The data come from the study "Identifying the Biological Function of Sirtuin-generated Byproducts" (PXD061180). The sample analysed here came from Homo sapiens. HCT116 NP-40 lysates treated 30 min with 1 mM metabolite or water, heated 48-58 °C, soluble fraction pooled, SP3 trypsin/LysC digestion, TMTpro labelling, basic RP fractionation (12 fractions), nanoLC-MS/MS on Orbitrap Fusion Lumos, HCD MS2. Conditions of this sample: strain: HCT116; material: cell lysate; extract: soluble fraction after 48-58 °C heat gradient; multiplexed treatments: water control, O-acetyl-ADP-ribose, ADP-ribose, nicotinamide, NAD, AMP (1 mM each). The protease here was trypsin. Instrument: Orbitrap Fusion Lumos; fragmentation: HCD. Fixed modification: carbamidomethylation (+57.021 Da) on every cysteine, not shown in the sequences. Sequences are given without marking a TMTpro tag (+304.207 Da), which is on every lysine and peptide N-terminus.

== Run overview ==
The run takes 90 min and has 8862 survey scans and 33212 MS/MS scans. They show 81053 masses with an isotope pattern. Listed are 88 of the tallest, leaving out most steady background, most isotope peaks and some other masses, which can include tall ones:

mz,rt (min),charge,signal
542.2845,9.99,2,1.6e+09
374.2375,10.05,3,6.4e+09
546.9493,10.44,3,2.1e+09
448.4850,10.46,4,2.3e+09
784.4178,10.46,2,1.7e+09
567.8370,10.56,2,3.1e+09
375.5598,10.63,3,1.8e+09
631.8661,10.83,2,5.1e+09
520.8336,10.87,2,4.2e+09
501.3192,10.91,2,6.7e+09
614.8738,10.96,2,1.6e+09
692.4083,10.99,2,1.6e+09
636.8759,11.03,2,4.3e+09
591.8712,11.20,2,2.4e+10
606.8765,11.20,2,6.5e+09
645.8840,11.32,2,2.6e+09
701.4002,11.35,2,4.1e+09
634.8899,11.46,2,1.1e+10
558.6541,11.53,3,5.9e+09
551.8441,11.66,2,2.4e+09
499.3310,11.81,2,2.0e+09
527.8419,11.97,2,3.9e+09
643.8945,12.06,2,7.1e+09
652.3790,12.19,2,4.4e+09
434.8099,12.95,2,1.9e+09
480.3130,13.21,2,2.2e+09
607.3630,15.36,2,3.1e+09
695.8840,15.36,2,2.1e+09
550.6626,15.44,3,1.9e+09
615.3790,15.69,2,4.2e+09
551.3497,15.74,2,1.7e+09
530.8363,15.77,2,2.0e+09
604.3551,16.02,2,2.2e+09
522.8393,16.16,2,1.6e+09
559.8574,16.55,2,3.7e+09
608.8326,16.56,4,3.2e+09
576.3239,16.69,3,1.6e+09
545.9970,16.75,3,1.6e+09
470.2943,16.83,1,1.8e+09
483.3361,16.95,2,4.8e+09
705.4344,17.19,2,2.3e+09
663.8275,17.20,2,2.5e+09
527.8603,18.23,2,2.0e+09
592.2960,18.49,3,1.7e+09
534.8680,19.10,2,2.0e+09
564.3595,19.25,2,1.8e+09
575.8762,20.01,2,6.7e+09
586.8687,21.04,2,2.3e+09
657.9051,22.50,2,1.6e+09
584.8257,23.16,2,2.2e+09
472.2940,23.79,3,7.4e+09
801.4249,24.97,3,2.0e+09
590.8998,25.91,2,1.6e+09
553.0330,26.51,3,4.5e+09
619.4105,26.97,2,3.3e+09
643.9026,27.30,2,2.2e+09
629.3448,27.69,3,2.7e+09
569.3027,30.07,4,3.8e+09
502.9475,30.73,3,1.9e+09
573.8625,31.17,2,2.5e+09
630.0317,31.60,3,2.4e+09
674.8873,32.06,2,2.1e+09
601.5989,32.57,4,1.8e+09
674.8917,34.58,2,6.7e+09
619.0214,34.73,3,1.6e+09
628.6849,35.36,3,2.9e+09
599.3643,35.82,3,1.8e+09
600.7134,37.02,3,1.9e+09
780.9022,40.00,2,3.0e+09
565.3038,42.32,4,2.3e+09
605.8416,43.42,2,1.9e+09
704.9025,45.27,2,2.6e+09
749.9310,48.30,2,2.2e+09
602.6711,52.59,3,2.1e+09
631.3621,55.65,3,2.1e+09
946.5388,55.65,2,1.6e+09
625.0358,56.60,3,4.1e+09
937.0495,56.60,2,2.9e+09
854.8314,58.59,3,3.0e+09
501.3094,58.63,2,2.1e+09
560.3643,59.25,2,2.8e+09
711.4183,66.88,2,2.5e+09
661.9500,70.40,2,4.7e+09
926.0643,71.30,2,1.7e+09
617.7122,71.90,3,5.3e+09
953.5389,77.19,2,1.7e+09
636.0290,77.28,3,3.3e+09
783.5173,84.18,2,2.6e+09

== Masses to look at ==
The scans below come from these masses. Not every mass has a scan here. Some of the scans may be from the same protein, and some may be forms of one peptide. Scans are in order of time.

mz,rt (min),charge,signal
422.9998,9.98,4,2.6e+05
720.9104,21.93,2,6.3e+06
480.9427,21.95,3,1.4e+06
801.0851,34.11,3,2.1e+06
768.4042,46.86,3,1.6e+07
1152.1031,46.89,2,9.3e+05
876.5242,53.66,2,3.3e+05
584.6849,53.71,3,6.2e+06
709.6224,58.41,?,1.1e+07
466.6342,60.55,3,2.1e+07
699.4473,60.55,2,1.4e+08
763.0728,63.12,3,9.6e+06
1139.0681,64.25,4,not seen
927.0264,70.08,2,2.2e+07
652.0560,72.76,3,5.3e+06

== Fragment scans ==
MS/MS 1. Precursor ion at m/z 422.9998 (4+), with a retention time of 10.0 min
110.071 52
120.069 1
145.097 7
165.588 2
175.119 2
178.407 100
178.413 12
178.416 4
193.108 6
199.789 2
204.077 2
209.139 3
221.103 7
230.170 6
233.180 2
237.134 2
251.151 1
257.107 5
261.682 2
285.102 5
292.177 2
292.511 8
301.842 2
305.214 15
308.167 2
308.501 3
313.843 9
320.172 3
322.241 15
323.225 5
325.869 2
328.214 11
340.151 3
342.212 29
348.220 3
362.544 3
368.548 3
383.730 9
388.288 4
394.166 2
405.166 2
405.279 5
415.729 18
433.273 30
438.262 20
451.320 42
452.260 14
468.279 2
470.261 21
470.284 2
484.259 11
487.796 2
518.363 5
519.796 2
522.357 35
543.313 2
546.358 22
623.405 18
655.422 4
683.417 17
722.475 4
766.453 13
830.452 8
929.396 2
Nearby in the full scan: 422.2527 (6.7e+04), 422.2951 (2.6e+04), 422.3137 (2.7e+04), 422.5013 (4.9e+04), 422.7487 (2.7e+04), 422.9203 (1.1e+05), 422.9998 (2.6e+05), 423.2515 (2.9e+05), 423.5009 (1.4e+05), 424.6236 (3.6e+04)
Peptide candidates: {"QIHM(+15.99)HVTAK": "high, 99%"}
From: Translation initiation factor eIF2B subunit epsilon (EIF2B5, Q13144)
Labelled peaks:
110.071 Imm-H
209.139 int(HV-CO)
237.134 int(HV)
251.151 int(IH)
257.107 int(HM(+15.99)-CO)
261.682 y_2²⁺
285.102 int(HM(+15.99))
305.214 whole tag
342.212 b_3²⁺
405.279 a_1
415.729 b_4²⁺
433.273 b_1
451.320 y_1
484.259 b_5²⁺
518.363 a_2
522.357 y_2
546.358 b_2
623.405 y_3
655.422 a_3
683.417 b_3
722.475 y_4
766.453 b_4-CH4SO
830.452 b_4

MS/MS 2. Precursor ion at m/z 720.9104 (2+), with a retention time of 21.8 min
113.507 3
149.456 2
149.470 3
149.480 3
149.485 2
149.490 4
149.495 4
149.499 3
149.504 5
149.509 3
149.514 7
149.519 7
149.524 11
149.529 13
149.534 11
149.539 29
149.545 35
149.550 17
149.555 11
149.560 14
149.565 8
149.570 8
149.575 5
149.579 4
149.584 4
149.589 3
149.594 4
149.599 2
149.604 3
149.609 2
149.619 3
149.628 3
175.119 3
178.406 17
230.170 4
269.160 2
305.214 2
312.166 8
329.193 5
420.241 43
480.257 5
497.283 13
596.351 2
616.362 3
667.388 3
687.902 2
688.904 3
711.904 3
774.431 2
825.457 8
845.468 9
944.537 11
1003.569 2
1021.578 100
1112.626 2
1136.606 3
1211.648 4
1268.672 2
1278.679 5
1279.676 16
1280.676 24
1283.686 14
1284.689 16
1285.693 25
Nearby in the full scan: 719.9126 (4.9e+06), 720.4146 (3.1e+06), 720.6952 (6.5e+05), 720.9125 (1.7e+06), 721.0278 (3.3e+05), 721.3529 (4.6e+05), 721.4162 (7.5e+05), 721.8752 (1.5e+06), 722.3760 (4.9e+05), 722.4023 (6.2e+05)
Peptide candidates: {"DPVSAAVPAPGR": "high, 99%"}
From: Rho GTPase-activating protein 17 (ARHGAP17, Q68EM7)
Labelled peaks:
175.119 y_1
305.214 whole tag
312.166 y_3-NH3
329.193 y_3
420.241 b_1
480.257 y_5-NH3
497.283 y_5
596.351 y_6
616.362 b_3
667.388 y_7
711.904 parent-H2O²⁺
774.431 b_5
825.457 y_9
845.468 b_6
944.537 b_7
1003.569 y_11-H2O
1021.578 y_11
1112.626 b_9

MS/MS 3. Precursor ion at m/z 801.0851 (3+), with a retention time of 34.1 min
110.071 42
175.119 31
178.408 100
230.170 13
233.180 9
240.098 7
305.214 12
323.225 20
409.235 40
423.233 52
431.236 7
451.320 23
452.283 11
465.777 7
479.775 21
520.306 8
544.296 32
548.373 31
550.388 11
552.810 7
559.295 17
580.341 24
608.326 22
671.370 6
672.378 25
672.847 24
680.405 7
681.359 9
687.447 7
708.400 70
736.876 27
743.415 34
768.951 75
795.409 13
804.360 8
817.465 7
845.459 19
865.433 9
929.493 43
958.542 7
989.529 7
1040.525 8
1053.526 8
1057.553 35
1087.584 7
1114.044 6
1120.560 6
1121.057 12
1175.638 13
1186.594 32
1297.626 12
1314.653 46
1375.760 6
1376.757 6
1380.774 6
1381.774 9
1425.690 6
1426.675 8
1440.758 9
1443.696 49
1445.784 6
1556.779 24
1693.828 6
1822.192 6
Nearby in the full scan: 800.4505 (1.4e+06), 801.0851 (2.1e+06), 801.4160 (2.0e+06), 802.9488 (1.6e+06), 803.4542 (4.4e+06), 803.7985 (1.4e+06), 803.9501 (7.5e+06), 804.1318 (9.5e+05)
Peptide candidates: {"FQQHLEQEQWALQQQR": "high, 99%"}
From: Centrosomal protein of 131 kDa (CEP131, Q9UPN4)
Labelled peaks:
110.071 Imm-H
175.119 y_1
305.214 whole tag
423.233 b_4²⁺
431.236 y_3
452.283 b_1
479.775 b_5²⁺
544.296 b_6²⁺
559.295 y_4
580.341 b_2
608.326 b_7²⁺
672.378 y_5
672.847 b_8²⁺
680.405 a_3
708.400 b_3
736.876 b_9²⁺
743.415 y_6
795.409 parent-NH3³⁺
817.465 a_4
845.459 b_4
865.433 b_11²⁺
929.493 y_7
958.542 b_5
1040.525 y_8-NH3
1057.553 y_8
1087.584 b_6
1186.594 y_9
1297.626 y_10-NH3
1314.653 y_10
1425.690 y_11-H2O
1426.675 y_11-NH3
1443.696 y_11
1556.779 y_12
1693.828 y_13

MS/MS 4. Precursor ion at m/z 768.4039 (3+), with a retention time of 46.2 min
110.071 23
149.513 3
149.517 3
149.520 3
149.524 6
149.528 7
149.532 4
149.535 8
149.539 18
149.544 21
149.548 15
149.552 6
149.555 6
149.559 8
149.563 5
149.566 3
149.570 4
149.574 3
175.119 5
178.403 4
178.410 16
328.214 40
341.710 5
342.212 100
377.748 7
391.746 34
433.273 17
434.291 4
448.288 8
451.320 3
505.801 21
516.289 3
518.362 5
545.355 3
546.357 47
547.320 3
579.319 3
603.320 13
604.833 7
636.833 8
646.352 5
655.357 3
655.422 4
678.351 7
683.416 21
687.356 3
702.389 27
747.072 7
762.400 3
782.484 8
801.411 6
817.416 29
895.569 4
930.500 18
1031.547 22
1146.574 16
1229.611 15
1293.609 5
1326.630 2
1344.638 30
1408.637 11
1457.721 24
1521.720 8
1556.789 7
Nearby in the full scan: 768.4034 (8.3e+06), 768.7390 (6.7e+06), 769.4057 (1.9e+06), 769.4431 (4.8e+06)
Peptide candidates: {"QIHVIDM(+15.99)DTIDVSNLNR": "high, 99%"}
From: NEDD8-activating enzyme E1 catalytic subunit (UBA3, Q8TBC4)
Labelled peaks:
110.071 Imm-H
175.119 y_1
342.212 b_3²⁺
391.746 b_4²⁺
433.273 b_1
448.288 b_5²⁺
505.801 b_6²⁺
516.289 y_4
518.362 a_2
546.357 b_2
579.319 b_7²⁺
603.320 y_5
636.833 b_8²⁺
655.422 a_3
678.351 b_9-H2O²⁺
683.416 b_3
687.356 b_9²⁺
702.389 y_6
747.072 parent-CH4SO³⁺
762.400 parent-H2O³⁺
782.484 b_4
801.411 b_11²⁺
817.416 y_7
895.569 b_5
930.500 y_8
1031.547 y_9
1146.574 y_10
1229.611 y_11-CH4SO
1293.609 y_11
1344.638 y_12-CH4SO
1408.637 y_12
1457.721 y_13-CH4SO
1521.720 y_13
1556.789 y_14-CH4SO

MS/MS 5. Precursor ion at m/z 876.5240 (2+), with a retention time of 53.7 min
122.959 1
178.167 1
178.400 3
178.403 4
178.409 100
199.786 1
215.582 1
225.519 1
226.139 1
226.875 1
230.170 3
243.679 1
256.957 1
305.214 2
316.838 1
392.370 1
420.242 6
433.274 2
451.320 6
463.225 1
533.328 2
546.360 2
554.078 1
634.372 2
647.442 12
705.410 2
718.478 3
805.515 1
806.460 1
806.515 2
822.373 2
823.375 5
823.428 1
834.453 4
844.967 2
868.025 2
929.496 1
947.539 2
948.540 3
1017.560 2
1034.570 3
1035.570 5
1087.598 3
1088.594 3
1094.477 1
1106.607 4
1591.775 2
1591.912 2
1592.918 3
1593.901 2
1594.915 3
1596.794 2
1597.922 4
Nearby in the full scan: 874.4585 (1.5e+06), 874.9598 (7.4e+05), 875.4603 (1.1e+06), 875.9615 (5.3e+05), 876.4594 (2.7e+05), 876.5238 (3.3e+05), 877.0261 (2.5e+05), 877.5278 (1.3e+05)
Peptide candidates: {"DITAELSAPVK": "high, 99%"}
From: Aftiphilin (AFTPH, Q6ULP2)
Labelled peaks:
305.214 whole tag
420.242 b_1
451.320 y_1
533.328 b_2
634.372 b_3
647.442 y_3
705.410 b_4
718.478 y_4
805.515 y_5
806.460 a_5
834.453 b_5
947.539 b_6
1034.570 b_7
1087.598 b_8-H2O
1088.594 b_8-H2O isotope

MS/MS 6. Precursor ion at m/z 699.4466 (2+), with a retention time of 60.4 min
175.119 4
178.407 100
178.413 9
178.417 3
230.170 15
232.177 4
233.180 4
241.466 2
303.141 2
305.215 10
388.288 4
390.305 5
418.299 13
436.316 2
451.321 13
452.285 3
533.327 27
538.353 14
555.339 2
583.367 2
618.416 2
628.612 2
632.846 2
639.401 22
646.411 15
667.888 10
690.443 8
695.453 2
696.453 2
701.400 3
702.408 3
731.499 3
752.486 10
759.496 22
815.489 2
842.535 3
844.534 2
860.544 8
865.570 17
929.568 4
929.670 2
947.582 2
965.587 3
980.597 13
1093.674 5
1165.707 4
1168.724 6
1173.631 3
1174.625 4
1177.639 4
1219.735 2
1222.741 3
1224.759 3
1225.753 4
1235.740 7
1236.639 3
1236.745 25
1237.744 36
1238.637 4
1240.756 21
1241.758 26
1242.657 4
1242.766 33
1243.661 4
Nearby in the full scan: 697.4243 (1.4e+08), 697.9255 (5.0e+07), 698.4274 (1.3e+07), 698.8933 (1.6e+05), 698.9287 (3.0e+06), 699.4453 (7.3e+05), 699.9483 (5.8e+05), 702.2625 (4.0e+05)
Peptide candidates: {"LDLLTSK": "high, 99%"}
From: Aftiphilin (AFTPH, Q6ULP2)
Labelled peaks:
305.215 whole tag
390.305 a_1
418.299 b_1
451.321 y_1
533.327 b_2
538.353 y_2
618.416 a_3
639.401 y_3
646.411 b_3
690.443 parent-H2O²⁺
731.499 a_4
752.486 y_4
759.496 b_4
842.535 b_5-H2O
860.544 b_5
865.570 y_5
929.568 b_6-H2O
947.582 b_6
980.597 y_6

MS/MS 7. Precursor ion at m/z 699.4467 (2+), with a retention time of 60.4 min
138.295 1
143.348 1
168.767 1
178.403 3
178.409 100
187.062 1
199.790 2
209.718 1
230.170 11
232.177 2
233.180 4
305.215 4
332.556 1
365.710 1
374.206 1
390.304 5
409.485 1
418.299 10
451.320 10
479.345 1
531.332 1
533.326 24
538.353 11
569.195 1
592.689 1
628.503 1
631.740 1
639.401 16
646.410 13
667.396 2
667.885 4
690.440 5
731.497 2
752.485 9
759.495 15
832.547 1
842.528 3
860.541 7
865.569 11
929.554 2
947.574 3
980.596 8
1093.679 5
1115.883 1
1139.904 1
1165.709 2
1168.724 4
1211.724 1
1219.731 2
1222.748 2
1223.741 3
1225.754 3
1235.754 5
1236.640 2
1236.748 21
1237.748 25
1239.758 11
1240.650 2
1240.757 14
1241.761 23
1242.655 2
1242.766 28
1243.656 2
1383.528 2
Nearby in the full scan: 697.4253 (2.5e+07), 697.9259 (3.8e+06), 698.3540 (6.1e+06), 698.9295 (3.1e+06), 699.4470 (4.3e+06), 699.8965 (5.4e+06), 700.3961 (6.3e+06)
Same precursor as scan 6 and at about the same time. Shared peaks include scan 6's b_5, b_6, y_1, y_2, y_3, y_4, y_5 and y_6.
Peptide candidates: {"LDLLTSK": "high, 99%"}
From: Aftiphilin (AFTPH, Q6ULP2)
Labelled peaks:
305.215 whole tag
390.304 a_1
418.299 b_1
451.320 y_1
533.326 b_2
538.353 y_2
639.401 y_3
646.410 b_3
690.440 parent-H2O²⁺
731.497 a_4
752.485 y_4
759.495 b_4
832.547 a_5
842.528 b_5-H2O
860.541 b_5
865.569 y_5
947.574 b_6
980.596 y_6

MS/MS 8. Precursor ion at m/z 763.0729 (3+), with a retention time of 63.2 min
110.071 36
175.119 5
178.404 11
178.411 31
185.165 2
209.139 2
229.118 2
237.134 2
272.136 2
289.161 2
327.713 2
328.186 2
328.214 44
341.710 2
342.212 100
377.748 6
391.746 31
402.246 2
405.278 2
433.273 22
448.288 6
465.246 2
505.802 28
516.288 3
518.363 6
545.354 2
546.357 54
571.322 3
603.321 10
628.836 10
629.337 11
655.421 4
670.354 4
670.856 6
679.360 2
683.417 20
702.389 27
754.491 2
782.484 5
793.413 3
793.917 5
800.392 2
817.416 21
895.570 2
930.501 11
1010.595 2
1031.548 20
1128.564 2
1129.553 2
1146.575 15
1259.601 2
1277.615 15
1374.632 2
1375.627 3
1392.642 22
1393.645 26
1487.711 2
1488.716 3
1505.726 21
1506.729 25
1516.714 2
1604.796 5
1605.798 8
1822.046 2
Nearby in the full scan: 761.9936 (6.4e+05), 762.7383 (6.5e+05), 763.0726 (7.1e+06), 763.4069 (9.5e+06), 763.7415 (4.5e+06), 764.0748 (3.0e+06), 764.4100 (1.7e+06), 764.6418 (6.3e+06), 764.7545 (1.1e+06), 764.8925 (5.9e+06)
Against scan 4, the neutral mass is about 15.99 Da lighter. Shared peaks include that scan's y_1, y_4, y_5, y_6, y_7, y_8, y_9 and y_10. Shifted by that mass, divided by the ion's charge: scan 4's b_7²⁺ to 571.322, b_8²⁺ to 628.836, b_9²⁺ to 679.360, b_11²⁺ to 793.413, y_11 to 1277.615.
Peptide candidates: {"QIHVIDMDTIDVSNLNR": "high, 99%"}
From: NEDD8-activating enzyme E1 catalytic subunit (UBA3, Q8TBC4)
Labelled peaks:
110.071 Imm-H
175.119 y_1
209.139 int(HV-CO)
229.118 int(ID)
237.134 int(HV)
272.136 y_2-NH3
289.161 y_2
328.186 int(VID)
342.212 b_3²⁺
391.746 b_4²⁺
402.246 y_3
405.278 a_1
433.273 b_1
448.288 b_5²⁺
465.246 int(HVID)
505.802 b_6²⁺
516.288 y_4
518.363 a_2
546.357 b_2
571.322 b_7²⁺
603.321 y_5
628.836 b_8²⁺
629.337 b_8²⁺ isotope
655.421 a_3
670.354 b_9-H2O²⁺
670.856 b_9-H2O²⁺ isotope
679.360 b_9²⁺
683.417 b_3
702.389 y_6
754.491 a_4
782.484 b_4
793.413 b_11²⁺
793.917 b_11²⁺ isotope
800.392 y_7-NH3
817.416 y_7
895.570 b_5
930.501 y_8
1010.595 b_6
1031.548 y_9
1128.564 y_10-H2O
1129.553 y_10-NH3
1146.575 y_10
1259.601 y_11-H2O
1277.615 y_11
1374.632 y_12-H2O
1375.627 y_12-NH3
1392.642 y_12
1393.645 y_12 isotope
1487.711 y_13-H2O
1505.726 y_13
1506.729 y_13 isotope
1604.796 y_14
1605.798 y_14 isotope

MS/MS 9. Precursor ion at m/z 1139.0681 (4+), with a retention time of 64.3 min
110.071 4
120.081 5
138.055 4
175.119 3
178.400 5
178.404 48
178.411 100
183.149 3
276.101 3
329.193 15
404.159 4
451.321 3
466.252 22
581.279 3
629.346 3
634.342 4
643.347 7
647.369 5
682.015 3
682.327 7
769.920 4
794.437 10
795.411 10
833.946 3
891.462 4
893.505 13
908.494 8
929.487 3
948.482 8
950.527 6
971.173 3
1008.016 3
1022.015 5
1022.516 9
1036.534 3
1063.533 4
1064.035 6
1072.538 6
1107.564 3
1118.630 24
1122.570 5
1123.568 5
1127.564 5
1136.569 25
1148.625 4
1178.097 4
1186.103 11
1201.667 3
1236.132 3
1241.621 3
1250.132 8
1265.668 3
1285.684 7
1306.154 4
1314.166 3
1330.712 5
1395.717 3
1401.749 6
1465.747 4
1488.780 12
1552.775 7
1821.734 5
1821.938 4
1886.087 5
Peptide candidates: {"ENVFVGPTHPVGQDNFTQVQQM(+15.99)QVSAEM(+15.99)PLILTDHPGR": "high, 99%"}
From: Protein TASOR 2 (TASOR2, Q5VWN6)
Labelled peaks:
110.071 Imm-H
120.081 Imm-F
175.119 y_1
276.101 int(QM(+15.99))
329.193 y_3
404.159 int(QQM(+15.99))
466.252 y_4
581.279 y_5
634.342 b_9-H2O²⁺
643.347 b_9²⁺
647.369 b_3
682.327 y_6
769.920 b_12²⁺
794.437 b_4
795.411 y_7
833.946 b_13²⁺
891.462 b_14²⁺
893.505 b_5
908.494 y_8
948.482 b_15²⁺
950.527 b_6
1022.015 b_16²⁺
1022.516 b_16²⁺ isotope
1063.533 b_17-H2O²⁺
1064.035 b_17-NH3²⁺
1072.538 b_17²⁺
1118.630 y_10
1127.564 b_18-H2O²⁺
1136.569 b_18²⁺
1148.625 b_8
1186.103 b_19²⁺
1201.667 y_11-CH4SO
1241.621 b_20-NH3²⁺
1250.132 b_20²⁺
1265.668 y_11
1285.684 b_9
1314.166 b_21²⁺
1330.712 y_12-CH4SO
1401.749 y_13-CH4SO
1465.747 y_13
1488.780 y_14-CH4SO
1552.775 y_14

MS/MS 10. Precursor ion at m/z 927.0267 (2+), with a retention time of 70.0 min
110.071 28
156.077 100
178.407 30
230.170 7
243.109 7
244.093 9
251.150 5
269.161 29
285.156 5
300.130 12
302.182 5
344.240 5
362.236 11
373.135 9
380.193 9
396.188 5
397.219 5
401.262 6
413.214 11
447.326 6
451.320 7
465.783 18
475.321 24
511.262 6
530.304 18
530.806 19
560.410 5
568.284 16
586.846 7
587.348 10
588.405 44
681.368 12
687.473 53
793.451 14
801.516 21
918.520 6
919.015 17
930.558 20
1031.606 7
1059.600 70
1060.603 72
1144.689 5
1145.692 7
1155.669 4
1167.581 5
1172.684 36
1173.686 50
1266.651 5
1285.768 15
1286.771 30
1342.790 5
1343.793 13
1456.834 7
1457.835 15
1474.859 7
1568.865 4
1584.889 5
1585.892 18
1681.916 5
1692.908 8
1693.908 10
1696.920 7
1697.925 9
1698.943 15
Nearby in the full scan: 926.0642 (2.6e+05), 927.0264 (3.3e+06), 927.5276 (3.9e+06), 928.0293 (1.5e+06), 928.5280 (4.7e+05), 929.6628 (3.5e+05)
Peptide candidates: {"GLLVNEEILGNQIH": "high, 99%"}
From: Translation initiation factor eIF2B subunit epsilon (EIF2B5, Q13144)
Labelled peaks:
110.071 Imm-H
156.077 y_1
243.109 int(NQ)
244.093 int(NE)
251.150 y_2-H2O
269.161 y_2
285.156 int(LGN)
300.130 int(GNQ)
362.236 b_1
373.135 int(NEE)
380.193 y_3-NH3
397.219 y_3
413.214 int(LGNQ)
447.326 a_2
475.321 b_2
511.262 y_4
560.410 a_3
568.284 y_5
588.405 b_3
681.368 y_6
687.473 b_4
801.516 b_5
918.520 parent-NH3²⁺
930.558 b_6
1031.606 a_7
1059.600 b_7
1060.603 b_7 isotope
1144.689 a_8
1145.692 a_8 isotope
1172.684 b_8
1173.686 b_8 isotope
1285.768 b_9
1342.790 b_10
1456.834 b_11
1584.889 b_12

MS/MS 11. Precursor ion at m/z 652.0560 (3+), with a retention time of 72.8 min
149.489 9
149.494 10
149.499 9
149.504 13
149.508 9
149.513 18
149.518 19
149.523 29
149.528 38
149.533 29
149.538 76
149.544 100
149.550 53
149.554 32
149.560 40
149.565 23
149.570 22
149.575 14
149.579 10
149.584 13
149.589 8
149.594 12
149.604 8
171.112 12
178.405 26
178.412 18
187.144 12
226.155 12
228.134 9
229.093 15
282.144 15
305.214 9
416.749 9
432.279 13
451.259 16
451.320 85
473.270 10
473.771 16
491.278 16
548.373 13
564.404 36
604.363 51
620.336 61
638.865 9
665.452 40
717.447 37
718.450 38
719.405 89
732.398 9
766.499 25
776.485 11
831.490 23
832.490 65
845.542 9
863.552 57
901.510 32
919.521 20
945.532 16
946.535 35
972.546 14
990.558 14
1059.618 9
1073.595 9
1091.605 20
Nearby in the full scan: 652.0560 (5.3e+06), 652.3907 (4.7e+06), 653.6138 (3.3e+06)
Peptide candidates: {"WEVLSATPTTIK": "high, 99%"}
From: Transcription factor Sp3 (SP3, Q02447)
Labelled peaks:
305.214 whole tag
432.279 y_5²⁺
451.320 y_1
564.404 y_2
620.336 b_2
665.452 y_3
719.405 b_3
766.499 y_4
832.490 b_4
845.542 y_5-H2O
863.552 y_5
901.510 b_5-H2O
919.521 b_5
972.546 b_6-H2O
990.558 b_6
1073.595 b_7-H2O
1091.605 b_7

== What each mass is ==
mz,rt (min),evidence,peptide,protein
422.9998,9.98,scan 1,QIHM(+15.99)HVTAK,EIF2B5
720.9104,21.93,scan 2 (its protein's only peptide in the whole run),DPVSAAVPAPGR,ARHGAP17 (rests on one peptide)
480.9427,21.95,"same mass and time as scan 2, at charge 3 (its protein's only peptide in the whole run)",DPVSAAVPAPGR,ARHGAP17 (rests on one peptide)
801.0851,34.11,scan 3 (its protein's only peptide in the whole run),FQQHLEQEQWALQQQR,CEP131 (rests on one peptide)
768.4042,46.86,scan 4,QIHVIDM(+15.99)DTIDVSNLNR,UBA3
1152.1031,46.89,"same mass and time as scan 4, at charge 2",QIHVIDM(+15.99)DTIDVSNLNR,UBA3
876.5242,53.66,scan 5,DITAELSAPVK,AFTPH
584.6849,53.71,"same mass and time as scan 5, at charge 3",DITAELSAPVK,AFTPH
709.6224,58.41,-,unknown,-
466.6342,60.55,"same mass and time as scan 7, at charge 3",LDLLTSK,AFTPH
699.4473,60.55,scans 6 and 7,LDLLTSK,AFTPH
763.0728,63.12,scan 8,QIHVIDMDTIDVSNLNR,UBA3
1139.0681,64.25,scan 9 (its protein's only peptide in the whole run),ENVFVGPTHPVGQDNFTQVQQM(+15.99)QVSAEM(+15.99)PLILTDHPGR,TASOR2 (rests on one peptide)
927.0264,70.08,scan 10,GLLVNEEILGNQIH,EIF2B5
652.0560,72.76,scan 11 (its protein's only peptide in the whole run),WEVLSATPTTIK,SP3 (rests on one peptide)

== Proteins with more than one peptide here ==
- Scans 1 and 10: 2 peptides of Translation initiation factor eIF2B subunit epsilon (EIF2B5, Q13144). These scans cover residues 275-294 of its 721 residues.
- Scans 5, 6 and 7: 2 peptides of Aftiphilin (AFTPH, Q6ULP2). These scans cover residues 91-101 and 358-364 of its 936 residues.